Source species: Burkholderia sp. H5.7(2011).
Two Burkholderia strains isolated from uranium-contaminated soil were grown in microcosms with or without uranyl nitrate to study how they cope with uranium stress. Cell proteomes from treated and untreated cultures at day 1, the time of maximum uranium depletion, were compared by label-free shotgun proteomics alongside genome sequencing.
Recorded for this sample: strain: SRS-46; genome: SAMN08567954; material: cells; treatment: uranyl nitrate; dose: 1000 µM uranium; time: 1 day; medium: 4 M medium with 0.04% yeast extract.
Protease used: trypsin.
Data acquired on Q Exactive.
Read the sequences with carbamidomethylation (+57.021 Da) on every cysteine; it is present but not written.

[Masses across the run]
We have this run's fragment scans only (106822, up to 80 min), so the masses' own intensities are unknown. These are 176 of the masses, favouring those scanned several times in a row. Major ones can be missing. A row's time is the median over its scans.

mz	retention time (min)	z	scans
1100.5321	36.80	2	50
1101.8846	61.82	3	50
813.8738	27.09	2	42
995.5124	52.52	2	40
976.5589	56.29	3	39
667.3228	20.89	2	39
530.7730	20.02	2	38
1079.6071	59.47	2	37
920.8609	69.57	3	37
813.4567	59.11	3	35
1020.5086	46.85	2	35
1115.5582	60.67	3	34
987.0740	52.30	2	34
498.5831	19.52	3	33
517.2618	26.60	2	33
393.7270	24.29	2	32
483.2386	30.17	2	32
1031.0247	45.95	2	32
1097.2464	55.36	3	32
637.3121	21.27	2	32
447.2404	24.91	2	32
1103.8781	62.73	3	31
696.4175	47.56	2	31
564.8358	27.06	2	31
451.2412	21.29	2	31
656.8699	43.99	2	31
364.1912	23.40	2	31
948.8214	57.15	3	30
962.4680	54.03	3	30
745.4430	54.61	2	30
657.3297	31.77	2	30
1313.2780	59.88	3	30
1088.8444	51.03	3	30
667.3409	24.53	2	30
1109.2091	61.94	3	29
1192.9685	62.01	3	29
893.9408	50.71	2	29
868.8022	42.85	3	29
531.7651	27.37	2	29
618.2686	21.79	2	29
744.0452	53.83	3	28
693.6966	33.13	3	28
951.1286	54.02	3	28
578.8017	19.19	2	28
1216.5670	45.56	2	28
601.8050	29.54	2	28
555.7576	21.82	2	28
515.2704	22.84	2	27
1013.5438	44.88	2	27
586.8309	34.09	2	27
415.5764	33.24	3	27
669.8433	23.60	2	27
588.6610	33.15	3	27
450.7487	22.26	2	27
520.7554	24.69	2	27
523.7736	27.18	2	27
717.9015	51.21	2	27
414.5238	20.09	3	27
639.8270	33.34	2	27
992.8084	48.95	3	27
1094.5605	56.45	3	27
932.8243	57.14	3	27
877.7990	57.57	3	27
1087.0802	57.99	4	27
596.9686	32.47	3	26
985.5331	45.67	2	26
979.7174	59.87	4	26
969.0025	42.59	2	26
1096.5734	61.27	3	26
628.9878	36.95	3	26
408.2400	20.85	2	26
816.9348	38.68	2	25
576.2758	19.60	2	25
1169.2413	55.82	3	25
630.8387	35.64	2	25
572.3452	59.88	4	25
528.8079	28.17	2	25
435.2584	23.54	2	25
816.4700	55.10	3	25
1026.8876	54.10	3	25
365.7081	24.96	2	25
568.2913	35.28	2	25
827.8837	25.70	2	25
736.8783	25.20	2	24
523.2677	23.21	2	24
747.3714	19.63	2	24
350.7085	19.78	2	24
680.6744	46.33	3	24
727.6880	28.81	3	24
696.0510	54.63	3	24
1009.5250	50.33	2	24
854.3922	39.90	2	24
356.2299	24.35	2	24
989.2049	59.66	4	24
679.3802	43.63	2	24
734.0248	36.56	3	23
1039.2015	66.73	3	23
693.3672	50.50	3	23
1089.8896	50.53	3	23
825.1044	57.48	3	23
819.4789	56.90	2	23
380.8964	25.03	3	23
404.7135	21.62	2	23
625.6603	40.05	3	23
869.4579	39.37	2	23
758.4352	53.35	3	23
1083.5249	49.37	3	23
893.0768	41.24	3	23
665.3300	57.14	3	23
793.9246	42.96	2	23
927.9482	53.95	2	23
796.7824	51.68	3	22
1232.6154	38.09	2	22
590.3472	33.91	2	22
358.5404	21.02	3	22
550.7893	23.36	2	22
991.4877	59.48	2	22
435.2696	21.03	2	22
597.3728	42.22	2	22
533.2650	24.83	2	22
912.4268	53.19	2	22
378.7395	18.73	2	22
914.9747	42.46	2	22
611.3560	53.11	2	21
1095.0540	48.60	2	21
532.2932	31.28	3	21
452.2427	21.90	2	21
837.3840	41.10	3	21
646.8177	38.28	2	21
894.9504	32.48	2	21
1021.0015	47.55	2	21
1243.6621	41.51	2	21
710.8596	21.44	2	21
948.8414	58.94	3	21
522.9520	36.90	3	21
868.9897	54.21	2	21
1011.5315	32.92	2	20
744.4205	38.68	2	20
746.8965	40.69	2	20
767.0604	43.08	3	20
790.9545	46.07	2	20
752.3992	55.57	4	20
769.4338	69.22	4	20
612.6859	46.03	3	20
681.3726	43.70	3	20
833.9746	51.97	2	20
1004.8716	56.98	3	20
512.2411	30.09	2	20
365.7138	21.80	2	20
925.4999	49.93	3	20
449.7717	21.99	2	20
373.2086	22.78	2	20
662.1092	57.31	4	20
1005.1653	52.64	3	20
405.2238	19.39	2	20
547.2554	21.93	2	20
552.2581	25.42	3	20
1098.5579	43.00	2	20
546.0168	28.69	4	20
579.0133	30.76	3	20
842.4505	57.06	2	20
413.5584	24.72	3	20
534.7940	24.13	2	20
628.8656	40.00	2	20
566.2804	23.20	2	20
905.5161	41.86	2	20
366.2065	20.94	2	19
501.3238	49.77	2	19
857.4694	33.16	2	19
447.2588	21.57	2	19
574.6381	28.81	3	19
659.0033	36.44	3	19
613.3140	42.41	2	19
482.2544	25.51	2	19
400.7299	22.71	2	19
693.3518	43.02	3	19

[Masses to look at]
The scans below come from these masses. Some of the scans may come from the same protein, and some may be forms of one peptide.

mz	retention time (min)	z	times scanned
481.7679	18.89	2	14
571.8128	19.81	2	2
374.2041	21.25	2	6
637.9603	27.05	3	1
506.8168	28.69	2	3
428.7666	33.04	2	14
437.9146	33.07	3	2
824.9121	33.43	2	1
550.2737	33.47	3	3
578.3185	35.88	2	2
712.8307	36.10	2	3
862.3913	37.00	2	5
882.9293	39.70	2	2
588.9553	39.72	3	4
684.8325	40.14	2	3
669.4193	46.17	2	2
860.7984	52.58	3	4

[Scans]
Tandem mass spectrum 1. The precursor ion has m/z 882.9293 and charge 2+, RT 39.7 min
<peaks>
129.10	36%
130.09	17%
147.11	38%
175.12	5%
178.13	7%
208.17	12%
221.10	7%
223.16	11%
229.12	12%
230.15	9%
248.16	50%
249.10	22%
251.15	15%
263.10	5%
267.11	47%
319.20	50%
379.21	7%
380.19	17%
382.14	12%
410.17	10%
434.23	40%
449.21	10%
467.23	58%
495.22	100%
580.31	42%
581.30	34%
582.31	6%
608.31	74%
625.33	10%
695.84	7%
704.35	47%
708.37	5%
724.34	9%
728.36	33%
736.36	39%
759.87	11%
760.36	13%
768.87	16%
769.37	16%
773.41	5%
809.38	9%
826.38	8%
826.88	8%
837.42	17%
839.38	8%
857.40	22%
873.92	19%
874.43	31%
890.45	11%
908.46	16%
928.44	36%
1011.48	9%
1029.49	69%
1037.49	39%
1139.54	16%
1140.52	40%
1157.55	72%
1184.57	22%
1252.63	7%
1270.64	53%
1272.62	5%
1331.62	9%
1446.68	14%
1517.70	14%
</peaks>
Call: not identified

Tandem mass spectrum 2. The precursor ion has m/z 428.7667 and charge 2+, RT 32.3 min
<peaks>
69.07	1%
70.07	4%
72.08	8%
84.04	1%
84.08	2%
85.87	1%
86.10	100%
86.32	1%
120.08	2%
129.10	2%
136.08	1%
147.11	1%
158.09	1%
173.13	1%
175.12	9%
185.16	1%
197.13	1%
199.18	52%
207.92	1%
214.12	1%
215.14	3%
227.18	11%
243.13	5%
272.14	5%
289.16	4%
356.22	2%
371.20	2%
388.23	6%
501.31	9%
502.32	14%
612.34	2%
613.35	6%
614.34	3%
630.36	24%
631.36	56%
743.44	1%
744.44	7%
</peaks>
Call: LIELVNR (confidence 0.98)
Peak annotations: 86.10 immonium L/I, 199.18 a2+, 630.36 y5+, 227.18 b2+, 501.31 y4+, 175.12 y1+, 72.08 immonium V, 388.23 y3+, 272.14 y2-NH3+, 243.13 internal IE, 289.16 y2+, 215.14 internal IE-CO, 356.22 b3+, 612.34 y5-H2O+, 371.20 y3-NH3+, 743.44 y6+, 158.09 y1-NH3+, 214.12 internal VN, 84.04 immonium E-H2O

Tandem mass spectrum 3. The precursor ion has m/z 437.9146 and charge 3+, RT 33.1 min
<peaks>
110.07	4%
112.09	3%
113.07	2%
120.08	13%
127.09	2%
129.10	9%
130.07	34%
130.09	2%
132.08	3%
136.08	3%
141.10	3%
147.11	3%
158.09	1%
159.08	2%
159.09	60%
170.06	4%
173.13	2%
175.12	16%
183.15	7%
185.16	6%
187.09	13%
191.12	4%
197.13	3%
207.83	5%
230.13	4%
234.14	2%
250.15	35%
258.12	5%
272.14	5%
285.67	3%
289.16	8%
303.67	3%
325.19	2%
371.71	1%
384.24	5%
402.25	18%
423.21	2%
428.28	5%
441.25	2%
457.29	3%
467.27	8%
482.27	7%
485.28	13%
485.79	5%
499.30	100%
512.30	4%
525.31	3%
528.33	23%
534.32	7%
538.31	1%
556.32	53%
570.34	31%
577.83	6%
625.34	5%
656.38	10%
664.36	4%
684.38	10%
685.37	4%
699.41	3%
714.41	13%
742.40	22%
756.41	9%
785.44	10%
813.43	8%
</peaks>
Call: RVGATAWAPLNR (confidence 0.99)
Peak annotations: 499.30 y4+, 159.09 immonium W, 556.32 b6+, 250.15 y4++, 570.34 y5+, 528.33 a6+, 742.40 b7+, 402.25 y3+, 175.12 y1+, 714.41 a7+, 485.28 b5+, 120.08 b2-NH3++, 785.44 a8+, 756.41 y6+, 289.16 y2+, 467.27 b5-H2O+, 813.43 b8+, 482.27 y4-NH3+, 272.14 y2-NH3+, 384.24 b4+, 258.12 internal AW, 512.30 b10++, 230.13 internal AW-CO, 112.09 immonium R-NH3, 457.29 a5+, 285.67 y5++, 325.19 internal PLN, 234.14 b5-H2O++, 371.71 b7++, 538.31 b6-H2O+, 158.09 y1-NH3+

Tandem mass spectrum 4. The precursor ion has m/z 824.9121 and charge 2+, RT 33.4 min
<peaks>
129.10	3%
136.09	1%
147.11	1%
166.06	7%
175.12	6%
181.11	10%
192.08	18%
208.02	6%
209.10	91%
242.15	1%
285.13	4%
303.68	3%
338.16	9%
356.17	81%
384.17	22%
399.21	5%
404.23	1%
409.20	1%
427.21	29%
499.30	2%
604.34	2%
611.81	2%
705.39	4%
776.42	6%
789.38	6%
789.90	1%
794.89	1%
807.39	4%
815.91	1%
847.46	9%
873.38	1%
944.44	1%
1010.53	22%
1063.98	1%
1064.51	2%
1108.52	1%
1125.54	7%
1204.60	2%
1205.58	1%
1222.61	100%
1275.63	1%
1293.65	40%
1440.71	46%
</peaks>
Call: AHFAPDYAATSLTQR (confidence 0.99)
Peak annotations: 1222.61 y11+, 209.10 b2+, 356.17 b3+, 1440.71 y13+, 1293.65 y12+, 427.21 b4+, 1010.53 y9+, 181.11 a2+, 847.46 y8+, 338.16 b3-H2O+, 1125.54 y10+, 776.42 y7+, 175.12 y1+, 789.38 y14++, 399.21 a4+, 285.13 internal HF, 705.39 y6+, 1204.60 y11-H2O+, 604.34 y5+, 499.30 y4-H2O+, 611.81 y11++, 1205.58 y11-NH3+, 944.44 b9+, 873.38 b8+, 1275.63 y12-H2O+, 409.20 b4-H2O+, 1108.52 y10-NH3+, 815.91 prec-H2O++, 404.23 y3+

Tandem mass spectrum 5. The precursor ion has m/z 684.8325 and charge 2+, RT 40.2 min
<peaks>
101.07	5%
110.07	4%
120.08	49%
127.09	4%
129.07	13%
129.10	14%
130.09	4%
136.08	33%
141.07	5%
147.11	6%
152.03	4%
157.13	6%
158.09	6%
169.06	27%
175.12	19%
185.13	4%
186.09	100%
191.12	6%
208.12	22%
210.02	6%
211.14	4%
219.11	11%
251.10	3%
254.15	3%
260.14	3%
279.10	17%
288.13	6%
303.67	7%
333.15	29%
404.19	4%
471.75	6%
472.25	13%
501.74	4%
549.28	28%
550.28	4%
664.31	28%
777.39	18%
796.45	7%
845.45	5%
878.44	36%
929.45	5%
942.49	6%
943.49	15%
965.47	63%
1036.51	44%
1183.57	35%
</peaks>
Call: GQFASTIDCLTR (confidence 0.99)
Peak annotations: 186.09 b2+, 965.47 y8+, 120.08 immonium F, 1036.51 y9+, 878.44 y7+, 1183.57 y10+, 333.15 b3+, 664.31 y5+, 549.28 y4+, 169.06 b2-NH3+, 175.12 y1+, 777.39 y6+, 219.11 internal FA, 191.12 internal FA-CO, 158.09 a2+, 101.07 immonium Q, 404.19 b4+

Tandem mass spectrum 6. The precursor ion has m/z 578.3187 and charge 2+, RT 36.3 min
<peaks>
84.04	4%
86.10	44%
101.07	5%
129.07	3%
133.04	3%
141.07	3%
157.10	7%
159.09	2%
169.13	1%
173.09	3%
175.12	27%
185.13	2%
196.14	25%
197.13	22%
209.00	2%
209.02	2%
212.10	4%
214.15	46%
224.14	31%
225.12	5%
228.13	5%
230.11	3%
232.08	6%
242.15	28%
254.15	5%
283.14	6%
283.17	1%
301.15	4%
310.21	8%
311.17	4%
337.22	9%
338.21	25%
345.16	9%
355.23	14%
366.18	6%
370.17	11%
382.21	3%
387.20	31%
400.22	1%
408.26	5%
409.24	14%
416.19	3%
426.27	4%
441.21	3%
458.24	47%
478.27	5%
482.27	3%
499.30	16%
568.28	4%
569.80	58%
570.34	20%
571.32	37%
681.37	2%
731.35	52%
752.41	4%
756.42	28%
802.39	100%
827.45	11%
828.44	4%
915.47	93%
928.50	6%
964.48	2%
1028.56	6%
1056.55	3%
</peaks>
Compared with scan 3, the neutral mass is about 156.10 Da lighter. Shared peaks include scan 3's y1+, y4+, y5+ and y6+. Shifted by that mass: that scan's b4+ to 228.13 (b3+ here), b6+ to 400.22 (b5+ here).
Call: VGATAWAPLNR (confidence 0.99)
Peak annotations: 569.80 prec-NH3++, 86.10 immonium L/I, 756.42 y6+, 175.12 y1+, 570.34 y5+, 499.30 y4+, 827.45 y7+, 157.10 b2+, 928.50 y8+, 228.13 b3+, 301.15 internal GATA, 212.10 internal GAT-H2O, 568.28 b6-H2O+, 311.17 b4-H2O+, 382.21 b5-H2O+, 1056.55 y10+, 230.11 internal GAT, 482.27 y4-NH3+, 159.09 immonium W, 964.48 b10-NH3+, 400.22 b5+
Likely interfering peptide: QLIACLAPDR, charge 2, m/z 578.81; its peaks: 242.15 b2+, 355.23 b3+, 387.20 y3+, 426.27 b4+, 458.24 y4+, 571.32 y5+, 731.35 y6+, 802.39 y7+, 915.47 y8+, 1028.56 y9+

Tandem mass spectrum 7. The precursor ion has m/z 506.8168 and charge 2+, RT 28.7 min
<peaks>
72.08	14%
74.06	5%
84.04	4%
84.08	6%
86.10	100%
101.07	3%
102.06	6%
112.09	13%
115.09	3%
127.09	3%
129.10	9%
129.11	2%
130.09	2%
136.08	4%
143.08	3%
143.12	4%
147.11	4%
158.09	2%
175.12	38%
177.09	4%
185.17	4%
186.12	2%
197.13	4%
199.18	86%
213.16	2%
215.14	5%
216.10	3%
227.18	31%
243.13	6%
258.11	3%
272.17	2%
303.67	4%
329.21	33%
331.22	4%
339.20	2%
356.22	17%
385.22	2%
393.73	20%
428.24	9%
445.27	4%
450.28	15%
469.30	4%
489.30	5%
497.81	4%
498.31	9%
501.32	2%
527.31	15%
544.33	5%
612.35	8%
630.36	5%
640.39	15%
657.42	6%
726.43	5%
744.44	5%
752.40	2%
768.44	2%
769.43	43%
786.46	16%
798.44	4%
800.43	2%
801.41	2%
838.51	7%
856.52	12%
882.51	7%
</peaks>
Compared with scan 2, this peptide measures about 156.10 Da heavier. Recurring here: that scan's b2+, b3+ and y1+. Moved by the same mass: that scan's y2+ to 445.27 (y3+ here), y3+ to 544.33 (y4+ here), y4+ to 657.42 (y5+ here), y5+ to 786.46 (y6+ here).
Call: LIELVNRR (confidence 0.99)
Peak annotations: 86.10 immonium L/I, 199.18 a2+, 769.43 y6-NH3+, 175.12 y1+, 329.21 y5++, 227.18 b2+, 393.73 y6++, 356.22 b3+, 786.46 y6+, 450.28 y7++, 640.39 y5-NH3+, 72.08 immonium V, 112.09 immonium R-NH3, 498.31 prec-NH3++, 428.24 y3-NH3+, 838.51 b7+, 882.51 y7-NH3+, 657.42 y5+, 243.13 internal IE, 102.06 immonium E, 544.33 y4+, 215.14 internal IE-CO, 445.27 y3+, 469.30 b4+, 497.81 prec-H2O++, 185.17 internal LV-CO, 84.04 immonium E-H2O, 331.22 y2+, 768.44 y6-H2O+, 213.16 internal LV, 129.11 immonium R, 158.09 y1-NH3+

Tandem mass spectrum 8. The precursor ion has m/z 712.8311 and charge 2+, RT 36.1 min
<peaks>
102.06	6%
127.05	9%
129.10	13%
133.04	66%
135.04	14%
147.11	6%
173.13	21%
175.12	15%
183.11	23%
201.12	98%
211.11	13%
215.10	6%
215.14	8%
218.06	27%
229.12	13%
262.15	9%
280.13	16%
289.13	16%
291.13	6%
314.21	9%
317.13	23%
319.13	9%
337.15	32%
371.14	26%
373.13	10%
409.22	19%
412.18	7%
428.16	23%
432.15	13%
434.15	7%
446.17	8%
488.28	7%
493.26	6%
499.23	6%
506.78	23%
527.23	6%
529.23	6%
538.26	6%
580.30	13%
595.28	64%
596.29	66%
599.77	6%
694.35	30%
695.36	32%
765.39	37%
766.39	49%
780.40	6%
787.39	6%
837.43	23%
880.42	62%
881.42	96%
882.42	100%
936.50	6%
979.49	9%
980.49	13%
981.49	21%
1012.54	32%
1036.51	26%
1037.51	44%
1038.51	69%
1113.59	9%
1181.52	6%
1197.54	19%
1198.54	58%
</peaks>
Call: EVCGVDAVGEFSR (confidence 0.99)
Peak annotations: 201.12 a2+, 133.04 immonium C(cam), 595.28 y5+, 880.42 y8+, 765.39 y7+, 694.35 y6+, 371.14 b3-H2O+, 1036.51 y10+, 317.13 internal VCG, 428.16 b4-H2O+, 409.22 y3+, 175.12 y1+, 211.11 b2-H2O+, 229.12 b2+, 432.15 internal CGVD, 979.49 y9+, 262.15 y2+, 446.17 b4+, 102.06 a1+, 538.26 y4+, 527.23 b5-H2O+

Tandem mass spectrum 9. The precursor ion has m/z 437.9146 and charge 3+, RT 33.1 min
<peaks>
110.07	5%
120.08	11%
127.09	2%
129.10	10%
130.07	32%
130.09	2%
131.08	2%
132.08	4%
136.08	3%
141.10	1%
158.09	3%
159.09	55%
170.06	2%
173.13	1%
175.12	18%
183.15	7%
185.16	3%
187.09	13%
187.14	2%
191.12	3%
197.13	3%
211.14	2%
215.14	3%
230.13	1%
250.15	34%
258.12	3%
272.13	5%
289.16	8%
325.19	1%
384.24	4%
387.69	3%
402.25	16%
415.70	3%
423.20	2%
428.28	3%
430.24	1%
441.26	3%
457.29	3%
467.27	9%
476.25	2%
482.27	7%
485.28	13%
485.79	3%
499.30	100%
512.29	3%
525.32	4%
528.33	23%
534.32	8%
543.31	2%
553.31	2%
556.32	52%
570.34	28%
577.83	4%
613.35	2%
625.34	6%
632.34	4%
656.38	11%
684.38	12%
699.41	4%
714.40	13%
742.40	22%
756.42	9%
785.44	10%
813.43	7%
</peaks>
The same precursor as scan 3 and at about the same time. The peaks in common include that scan's b10++, y1+, y2+, y3+, y4+, y4++, y5+ and y6+.
Call: RVGATAWAPLNR (confidence 0.99)
Peak annotations: 499.30 y4+, 159.09 immonium W, 556.32 b6+, 250.15 y4++, 570.34 y5+, 528.33 a6+, 742.40 b7+, 175.12 y1+, 402.25 y3+, 485.28 b5+, 714.40 a7+, 120.08 b2-NH3++, 785.44 a8+, 467.27 b5-H2O+, 756.42 y6+, 289.16 y2+, 813.43 b8+, 482.27 y4-NH3+, 183.15 internal PL-CO, 272.13 y2-NH3+, 384.24 b4+, 158.09 y1-NH3+, 457.29 a5+, 258.12 internal AW, 512.29 b10++, 211.14 internal PL, 553.31 y5-NH3+, 325.19 internal PLN, 230.13 internal AW-CO

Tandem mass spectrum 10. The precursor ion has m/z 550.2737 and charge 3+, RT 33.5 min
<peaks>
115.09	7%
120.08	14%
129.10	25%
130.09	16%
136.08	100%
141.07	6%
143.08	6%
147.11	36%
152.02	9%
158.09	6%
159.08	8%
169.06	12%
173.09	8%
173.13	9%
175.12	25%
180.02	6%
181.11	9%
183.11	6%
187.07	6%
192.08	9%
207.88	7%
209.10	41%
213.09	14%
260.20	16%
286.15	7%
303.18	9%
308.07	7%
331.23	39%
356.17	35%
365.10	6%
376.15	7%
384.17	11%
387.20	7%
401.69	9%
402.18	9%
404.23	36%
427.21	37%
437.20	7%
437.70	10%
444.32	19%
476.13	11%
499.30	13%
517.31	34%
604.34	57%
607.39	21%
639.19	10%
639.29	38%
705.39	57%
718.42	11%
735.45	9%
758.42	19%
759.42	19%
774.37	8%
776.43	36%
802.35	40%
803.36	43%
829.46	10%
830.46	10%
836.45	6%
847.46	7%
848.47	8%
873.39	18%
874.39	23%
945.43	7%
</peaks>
Same neutral mass as scan 4, in a different charge state and at about the same time. Recurring here: scan 4's b4+, b8+, y1+, y3+, y5+, y6+, y7+ and y8+.
Call: AHFAPDYAATSLTQR (confidence 0.99)
Peak annotations: 136.08 immonium Y, 705.39 y6+, 604.34 y5+, 209.10 b2+, 802.35 b7+, 639.29 b6+, 427.21 b4+, 404.23 y3+, 776.43 y7+, 356.17 b3+, 517.31 y4+, 175.12 y1+, 758.42 y7-H2O+, 873.39 b8+, 213.09 internal PD, 120.08 immonium F, 499.30 y4-H2O+, 830.46 y8-H2O+ M+1, 829.46 y8-H2O+, 303.18 y2+, 181.11 a2+, 173.09 internal AT, 115.09 internal AA-CO, 286.15 y2-NH3+, 387.20 y3-NH3+, 437.20 b8++, 376.15 internal PDY, 847.46 y8+, 143.08 internal AA, 158.09 y1-NH3+

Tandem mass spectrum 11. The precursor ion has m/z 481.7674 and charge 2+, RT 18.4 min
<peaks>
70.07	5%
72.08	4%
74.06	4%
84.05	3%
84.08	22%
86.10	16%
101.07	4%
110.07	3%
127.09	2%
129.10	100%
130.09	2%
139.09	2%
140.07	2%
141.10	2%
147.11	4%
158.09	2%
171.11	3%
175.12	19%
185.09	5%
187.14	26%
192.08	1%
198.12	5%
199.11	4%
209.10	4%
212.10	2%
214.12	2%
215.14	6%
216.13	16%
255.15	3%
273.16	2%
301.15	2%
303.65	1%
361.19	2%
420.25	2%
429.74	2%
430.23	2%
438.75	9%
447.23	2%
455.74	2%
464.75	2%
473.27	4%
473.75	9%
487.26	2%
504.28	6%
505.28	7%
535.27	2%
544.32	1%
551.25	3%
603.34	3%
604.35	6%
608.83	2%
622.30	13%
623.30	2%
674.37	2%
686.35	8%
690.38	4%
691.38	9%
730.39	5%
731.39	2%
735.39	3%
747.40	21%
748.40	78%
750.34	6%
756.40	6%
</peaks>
Call: SKGSVTLDR (confidence 0.99)
Peak annotations: 84.08 immonium K-NH3, 747.40 y7+, 175.12 y1+, 216.13 b2+, 86.10 immonium L/I, 504.28 y4+, 198.12 b2-H2O+, 690.38 y6+, 199.11 b2-NH3+, 72.08 immonium V, 74.06 immonium T, 603.34 y5+, 255.15 b3-H2O+, 487.26 y4-NH3+, 273.16 b3+, 158.09 y1-NH3+, 429.74 y8-NH3++

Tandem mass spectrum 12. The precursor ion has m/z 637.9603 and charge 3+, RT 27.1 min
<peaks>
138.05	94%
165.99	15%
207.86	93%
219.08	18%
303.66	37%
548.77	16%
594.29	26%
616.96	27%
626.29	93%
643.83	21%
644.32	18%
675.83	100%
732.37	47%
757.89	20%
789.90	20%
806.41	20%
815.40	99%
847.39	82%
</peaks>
Call: AM[Oxidation]DDLVQAAGGGSTSGM[Oxidation]RR (confidence 0.90)
Peak annotations: 675.83 y14++, 626.29 y13++, 847.39 y17++, 732.37 y15++, 643.83 y14-CH4SO++, 789.90 y16++, 219.08 b2+

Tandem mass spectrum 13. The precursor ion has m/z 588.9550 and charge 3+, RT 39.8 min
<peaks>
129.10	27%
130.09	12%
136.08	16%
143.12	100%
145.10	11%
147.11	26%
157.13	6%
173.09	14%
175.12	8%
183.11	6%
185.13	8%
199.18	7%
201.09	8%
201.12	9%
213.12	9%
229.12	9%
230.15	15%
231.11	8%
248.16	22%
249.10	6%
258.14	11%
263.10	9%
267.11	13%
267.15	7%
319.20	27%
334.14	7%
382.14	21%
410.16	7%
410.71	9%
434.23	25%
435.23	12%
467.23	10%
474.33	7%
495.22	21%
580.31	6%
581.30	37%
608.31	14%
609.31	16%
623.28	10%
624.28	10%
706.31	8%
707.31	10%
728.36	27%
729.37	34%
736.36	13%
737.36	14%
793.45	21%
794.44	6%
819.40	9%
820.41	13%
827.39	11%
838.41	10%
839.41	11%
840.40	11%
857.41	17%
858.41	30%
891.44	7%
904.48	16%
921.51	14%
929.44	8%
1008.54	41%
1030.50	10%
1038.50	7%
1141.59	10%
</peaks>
Call: no reliable match

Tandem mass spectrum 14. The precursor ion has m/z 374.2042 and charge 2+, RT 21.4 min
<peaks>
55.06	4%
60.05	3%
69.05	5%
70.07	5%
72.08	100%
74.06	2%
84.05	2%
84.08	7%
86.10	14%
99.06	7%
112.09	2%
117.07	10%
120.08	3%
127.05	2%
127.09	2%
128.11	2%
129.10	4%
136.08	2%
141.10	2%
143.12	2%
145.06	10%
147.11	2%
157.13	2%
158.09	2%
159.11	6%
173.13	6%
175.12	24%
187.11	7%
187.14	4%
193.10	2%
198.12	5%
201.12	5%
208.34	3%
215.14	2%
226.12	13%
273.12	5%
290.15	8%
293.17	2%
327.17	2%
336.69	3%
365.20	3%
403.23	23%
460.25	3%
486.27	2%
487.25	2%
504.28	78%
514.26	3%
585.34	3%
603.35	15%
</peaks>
Against scan 11, the neutral mass is about 215.13 Da lighter. Shared peaks include scan 11's y1+, y4+ and y5+.
Call: GSVTLDR (confidence 0.99)
Peak annotations: 72.08 immonium V, 504.28 y4+, 175.12 y1+, 403.23 y3+, 603.35 y5+, 86.10 immonium L/I, 226.12 b3-H2O+, 117.07 a2+, 145.06 b2+, 290.15 y2+, 187.11 internal SV, 159.11 internal SV-CO, 173.13 internal VT-CO, 273.12 y2-NH3+, 201.12 internal VT, 187.14 internal TL-CO, 336.69 y6-H2O++, 585.34 y5-H2O+, 60.05 immonium S, 365.20 prec-H2O++, 127.05 b2-H2O+, 293.17 y5-H2O++, 486.27 y4-H2O+, 74.06 immonium T, 158.09 y1-NH3+, 487.25 y4-NH3+, 327.17 b4-H2O+, 112.09 immonium R-NH3, 215.14 internal TL

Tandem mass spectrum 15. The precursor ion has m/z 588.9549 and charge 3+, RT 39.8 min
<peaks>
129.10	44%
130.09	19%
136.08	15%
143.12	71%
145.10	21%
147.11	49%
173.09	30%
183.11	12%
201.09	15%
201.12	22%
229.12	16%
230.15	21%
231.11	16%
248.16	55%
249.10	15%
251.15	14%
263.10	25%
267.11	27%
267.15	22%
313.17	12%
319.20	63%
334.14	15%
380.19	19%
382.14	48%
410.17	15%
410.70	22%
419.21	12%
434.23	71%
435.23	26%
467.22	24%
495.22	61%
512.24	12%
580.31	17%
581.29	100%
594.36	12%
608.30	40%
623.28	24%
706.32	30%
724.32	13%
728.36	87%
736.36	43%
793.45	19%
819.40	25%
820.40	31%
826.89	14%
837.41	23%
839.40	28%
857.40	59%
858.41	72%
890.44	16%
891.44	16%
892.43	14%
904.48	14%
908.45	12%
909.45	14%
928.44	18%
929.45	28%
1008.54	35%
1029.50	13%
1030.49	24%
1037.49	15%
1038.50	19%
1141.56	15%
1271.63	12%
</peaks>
Call: not identified

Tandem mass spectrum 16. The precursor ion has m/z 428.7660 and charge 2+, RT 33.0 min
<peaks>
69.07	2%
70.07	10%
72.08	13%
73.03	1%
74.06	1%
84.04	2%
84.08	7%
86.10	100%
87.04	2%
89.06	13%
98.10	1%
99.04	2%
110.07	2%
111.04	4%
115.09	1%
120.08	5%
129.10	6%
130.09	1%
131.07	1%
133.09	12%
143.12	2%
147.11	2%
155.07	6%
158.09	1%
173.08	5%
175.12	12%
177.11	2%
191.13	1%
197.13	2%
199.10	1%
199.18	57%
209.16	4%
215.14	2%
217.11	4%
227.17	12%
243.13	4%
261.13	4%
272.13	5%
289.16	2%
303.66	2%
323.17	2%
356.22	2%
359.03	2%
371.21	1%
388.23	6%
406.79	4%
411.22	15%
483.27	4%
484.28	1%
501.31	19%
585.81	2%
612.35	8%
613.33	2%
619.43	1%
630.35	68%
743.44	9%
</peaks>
The same precursor as scan 2. The peaks in common include that scan's b2+, b3+, y1+, y2+, y3+, y4+, y5+ and y6+.
Call: LIELVNR (confidence 0.98)
Peak annotations: 86.10 immonium L/I, 630.35 y5+, 199.18 a2+, 501.31 y4+, 72.08 immonium V, 227.17 b2+, 175.12 y1+, 743.44 y6+, 612.35 y5-H2O+, 388.23 y3+, 272.13 y2-NH3+, 243.13 internal IE, 289.16 y2+, 356.22 b3+, 215.14 internal IE-CO, 84.04 immonium E-H2O, 613.33 y5-NH3+, 484.28 y4-NH3+, 158.09 y1-NH3+

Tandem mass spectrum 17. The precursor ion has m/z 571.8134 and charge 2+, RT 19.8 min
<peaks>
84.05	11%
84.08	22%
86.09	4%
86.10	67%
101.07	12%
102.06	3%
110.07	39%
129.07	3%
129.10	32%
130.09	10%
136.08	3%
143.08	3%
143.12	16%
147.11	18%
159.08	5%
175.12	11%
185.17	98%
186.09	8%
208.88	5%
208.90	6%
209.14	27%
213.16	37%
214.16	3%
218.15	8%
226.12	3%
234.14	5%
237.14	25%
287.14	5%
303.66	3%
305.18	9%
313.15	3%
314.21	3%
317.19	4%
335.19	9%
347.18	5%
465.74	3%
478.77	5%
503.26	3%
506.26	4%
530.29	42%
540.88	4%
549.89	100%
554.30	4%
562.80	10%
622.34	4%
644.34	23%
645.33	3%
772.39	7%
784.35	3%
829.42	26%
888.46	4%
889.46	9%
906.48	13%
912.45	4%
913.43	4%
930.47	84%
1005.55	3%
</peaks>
Call: LVTGQNPQSAK (confidence 0.99)
Peak annotations: 185.17 a2+, 930.47 y9+, 86.10 immonium L/I, 530.29 y5+, 213.16 b2+, 129.10 y1-H2O+, 829.42 y8+, 644.34 y6+, 84.08 immonium K-NH3, 147.11 y1+, 101.07 immonium Q, 84.05 immonium Q-NH3, 130.09 y1-NH3+, 305.18 y3+, 218.15 y2+, 186.09 internal GQ, 159.08 internal TG, 287.14 internal TGQ, 506.26 y10-H2O++, 912.45 y9-H2O+, 226.12 internal PQ, 465.74 y9++, 314.21 b3+, 313.15 internal PQS

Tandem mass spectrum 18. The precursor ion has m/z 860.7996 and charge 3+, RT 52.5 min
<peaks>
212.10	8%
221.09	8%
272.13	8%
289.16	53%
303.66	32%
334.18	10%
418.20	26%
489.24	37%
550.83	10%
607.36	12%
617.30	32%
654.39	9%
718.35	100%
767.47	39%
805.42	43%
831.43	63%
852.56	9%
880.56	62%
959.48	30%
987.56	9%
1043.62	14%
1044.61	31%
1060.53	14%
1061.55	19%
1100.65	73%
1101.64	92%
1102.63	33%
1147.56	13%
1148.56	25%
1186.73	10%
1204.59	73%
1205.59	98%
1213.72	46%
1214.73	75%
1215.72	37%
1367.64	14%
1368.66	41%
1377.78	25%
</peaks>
Call: ISRPTVLLYGLYGSTQLSRADNR (confidence 0.99)
Peak annotations: 718.35 y6+, 1205.59 y11+ M+1, 1101.64 b10+ M+1, 1204.59 y11+, 1100.65 b10+, 831.43 y7+, 880.56 b8+, 289.16 y2+, 1213.72 b11+, 767.47 b7+, 959.48 y8+, 1060.53 y9+, 1367.64 y12+, 1043.62 b9+, 1147.56 y10+, 607.36 b11++, 334.18 internal LYG, 550.83 b10++, 654.39 b6+, 852.56 a8+, 272.13 y2-NH3+, 221.09 internal YG

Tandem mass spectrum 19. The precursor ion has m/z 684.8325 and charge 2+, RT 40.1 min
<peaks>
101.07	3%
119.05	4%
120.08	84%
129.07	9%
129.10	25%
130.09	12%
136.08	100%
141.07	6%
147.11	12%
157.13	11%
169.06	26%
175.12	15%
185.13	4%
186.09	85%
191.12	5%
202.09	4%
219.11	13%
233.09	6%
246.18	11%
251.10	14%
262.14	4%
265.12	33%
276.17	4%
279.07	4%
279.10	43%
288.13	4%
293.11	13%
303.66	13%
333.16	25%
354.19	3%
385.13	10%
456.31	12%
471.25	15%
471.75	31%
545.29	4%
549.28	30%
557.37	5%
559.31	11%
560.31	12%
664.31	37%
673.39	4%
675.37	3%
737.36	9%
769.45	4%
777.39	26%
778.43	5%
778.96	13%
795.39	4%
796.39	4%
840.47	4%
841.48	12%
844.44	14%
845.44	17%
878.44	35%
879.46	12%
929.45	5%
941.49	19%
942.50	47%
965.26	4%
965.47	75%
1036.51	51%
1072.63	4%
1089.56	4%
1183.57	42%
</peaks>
Same precursor as scan 5 and at about the same time. The peaks in common include scan 5's y1+, y4+, y5+, y6+, y7+, y8+, y9+ and y10+.
Call: GQFASTIDCLTR (confidence 0.99)
Peak annotations: 186.09 b2+, 120.08 immonium F, 965.47 y8+, 1036.51 y9+, 1183.57 y10+, 664.31 y5+, 878.44 y7+, 549.28 y4+, 777.39 y6+, 169.06 b2-NH3+, 333.16 b3+, 175.12 y1+, 219.11 internal FA, 191.12 internal FA-CO, 276.17 y2+, 101.07 immonium Q
Likely interfering peptide: YDFPGDDTPIVK, charge 2, m/z 683.83; its peaks: 147.11 y1+, 246.18 y2+, 279.10 b2+, 456.31 y4+, 557.37 y5+, 844.44 y8+, 941.49 y9+

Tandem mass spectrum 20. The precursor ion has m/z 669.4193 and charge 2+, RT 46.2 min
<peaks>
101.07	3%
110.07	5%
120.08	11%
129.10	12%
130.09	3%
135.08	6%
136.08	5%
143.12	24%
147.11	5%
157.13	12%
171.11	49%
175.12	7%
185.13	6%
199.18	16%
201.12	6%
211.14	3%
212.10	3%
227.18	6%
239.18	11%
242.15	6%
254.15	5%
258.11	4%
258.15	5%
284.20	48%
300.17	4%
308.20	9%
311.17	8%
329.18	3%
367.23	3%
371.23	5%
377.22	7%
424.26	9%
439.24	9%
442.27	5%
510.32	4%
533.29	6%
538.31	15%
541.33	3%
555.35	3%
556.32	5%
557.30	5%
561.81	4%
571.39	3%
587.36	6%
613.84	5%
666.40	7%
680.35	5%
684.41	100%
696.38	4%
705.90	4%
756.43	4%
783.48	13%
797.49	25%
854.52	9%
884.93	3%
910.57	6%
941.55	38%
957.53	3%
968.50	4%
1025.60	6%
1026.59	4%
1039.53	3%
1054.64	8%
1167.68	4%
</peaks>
Call: AVLISAVPPIMVK (confidence 0.99)
Peak annotations: 684.41 y6+, 171.11 b2+, 284.20 b3+, 941.55 y9+, 143.12 a2+, 199.18 internal LI-CO, 538.31 internal PPIMV, 783.48 y7+, 129.10 y1-H2O+, 439.24 internal PPIM, 854.52 y8+, 308.20 internal PPI, 1054.64 y10+, 377.22 y3+, 587.36 y5+, 227.18 internal LI, 201.12 internal IS, 371.23 internal ISAV, 147.11 y1+, 258.15 internal SAV, 555.35 b6+, 130.09 y1-NH3+, 211.14 internal PI

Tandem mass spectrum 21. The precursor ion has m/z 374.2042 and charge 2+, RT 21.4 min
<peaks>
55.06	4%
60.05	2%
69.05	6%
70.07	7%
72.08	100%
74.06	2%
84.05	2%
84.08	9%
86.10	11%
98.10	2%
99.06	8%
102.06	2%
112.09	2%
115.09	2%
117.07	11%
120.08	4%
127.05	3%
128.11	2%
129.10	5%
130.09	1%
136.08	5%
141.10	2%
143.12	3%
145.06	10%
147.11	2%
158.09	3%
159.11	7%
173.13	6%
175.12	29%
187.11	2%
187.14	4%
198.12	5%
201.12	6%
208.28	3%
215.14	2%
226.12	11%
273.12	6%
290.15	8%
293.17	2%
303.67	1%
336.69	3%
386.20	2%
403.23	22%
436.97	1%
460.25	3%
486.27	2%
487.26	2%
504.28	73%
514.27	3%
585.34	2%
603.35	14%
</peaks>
Same precursor as scan 14 and at about the same time. Recurring here: scan 14's b2+, y1+, y2+, y3+, y4+ and y5+.
Call: GSVTLDR (confidence 0.99)
Peak annotations: 72.08 immonium V, 504.28 y4+, 175.12 y1+, 403.23 y3+, 603.35 y5+, 86.10 immonium L/I, 117.07 a2+, 226.12 b3-H2O+, 145.06 b2+, 290.15 y2+, 159.11 internal SV-CO, 273.12 y2-NH3+, 173.13 internal VT-CO, 201.12 internal VT, 187.14 internal TL-CO, 158.09 y1-NH3+, 127.05 b2-H2O+, 336.69 y6-H2O++, 60.05 immonium S, 74.06 immonium T, 187.11 internal SV, 486.27 y4-H2O+, 293.17 y5-H2O++, 487.26 y4-NH3+, 585.34 y5-H2O+, 112.09 immonium R-NH3, 386.20 y3-NH3+, 215.14 internal TL

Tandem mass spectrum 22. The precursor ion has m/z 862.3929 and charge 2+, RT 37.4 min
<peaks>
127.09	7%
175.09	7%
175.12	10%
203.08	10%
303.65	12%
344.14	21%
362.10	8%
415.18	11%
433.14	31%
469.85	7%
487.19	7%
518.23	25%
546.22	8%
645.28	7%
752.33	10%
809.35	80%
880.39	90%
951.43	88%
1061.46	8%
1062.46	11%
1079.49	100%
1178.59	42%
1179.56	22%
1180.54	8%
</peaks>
Call: AMDDLVQAAGGGSTSGMR (confidence 0.99)
Peak annotations: 1079.49 y12+, 880.39 y10+, 951.43 y11+, 809.35 y9+, 433.14 b4+, 344.14 internal DDL, 1062.46 y12-NH3+, 752.33 y8+, 175.12 y1+, 203.08 b2+, 1061.46 y12-H2O+, 362.10 internal MDD, 546.22 b5+, 175.09 a2+

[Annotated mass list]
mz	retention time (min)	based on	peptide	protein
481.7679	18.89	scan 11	SKGSVTLDR	Polyisoprenoid-binding protein (A0A2S8J2Z0)
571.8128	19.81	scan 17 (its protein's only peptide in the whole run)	LVTGQNPQSAK	Type 1 glutamine amidotransferase domain-containing protein (A0AAQ0JKE4) (rests on one peptide)
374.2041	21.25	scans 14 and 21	GSVTLDR	Polyisoprenoid-binding protein (A0A2S8J2Z0)
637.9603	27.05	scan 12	AM[Oxidation]DDLVQAAGGGSTSGM[Oxidation]RR	Uncharacterized protein (A0A102LMR6)
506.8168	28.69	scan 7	LIELVNRR	Uncharacterized protein (A0A102LMR6)
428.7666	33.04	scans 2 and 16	LIELVNR	Uncharacterized protein (A0A102LMR6)
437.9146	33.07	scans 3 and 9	RVGATAWAPLNR	Uncharacterized protein (A0A102LMR6)
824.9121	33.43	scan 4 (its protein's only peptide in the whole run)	AHFAPDYAATSLTQR	Glutathione S-transferase-like protein (A0AAE8T184) (rests on one peptide)
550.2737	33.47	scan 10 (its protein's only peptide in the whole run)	AHFAPDYAATSLTQR	Glutathione S-transferase-like protein (A0AAE8T184) (rests on one peptide)
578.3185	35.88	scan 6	VGATAWAPLNR	Uncharacterized protein (A0A102LMR6)
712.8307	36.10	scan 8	EVCGVDAVGEFSR	Polyisoprenoid-binding protein (A0A2S8J2Z0)
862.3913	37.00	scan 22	AMDDLVQAAGGGSTSGMR	Uncharacterized protein (A0A102LMR6)
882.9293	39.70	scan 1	unassigned	-
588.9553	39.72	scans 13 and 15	unassigned	-
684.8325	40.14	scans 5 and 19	GQFASTIDCLTR	Uncharacterized protein (A0A102LMR6)
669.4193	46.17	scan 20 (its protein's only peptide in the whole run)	AVLISAVPPIMVK	Alpha/beta hydrolase (A0A1B4PRS3) (rests on one peptide)
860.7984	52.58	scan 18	ISRPTVLLYGLYGSTQLSRADNR	Uncharacterized protein (A0A102LMR6)

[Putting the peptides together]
- Scans 2, 3, 5, 6, 7, 9, 12, 16, 18, 19 and 22: 8 peptides of Uncharacterized protein (WI38_02900, A0A102LMR6, Burkholderia ubonensis). These scans cover residues 284-313 and 357-399 of its 652 residues.
- Scans 8, 11, 14 and 21: 3 peptides of Polyisoprenoid-binding protein (C5615_03450, A0A2S8J2Z0, Burkholderia cepacia). These scans cover residues 56-64 and 152-164 of its 193 residues.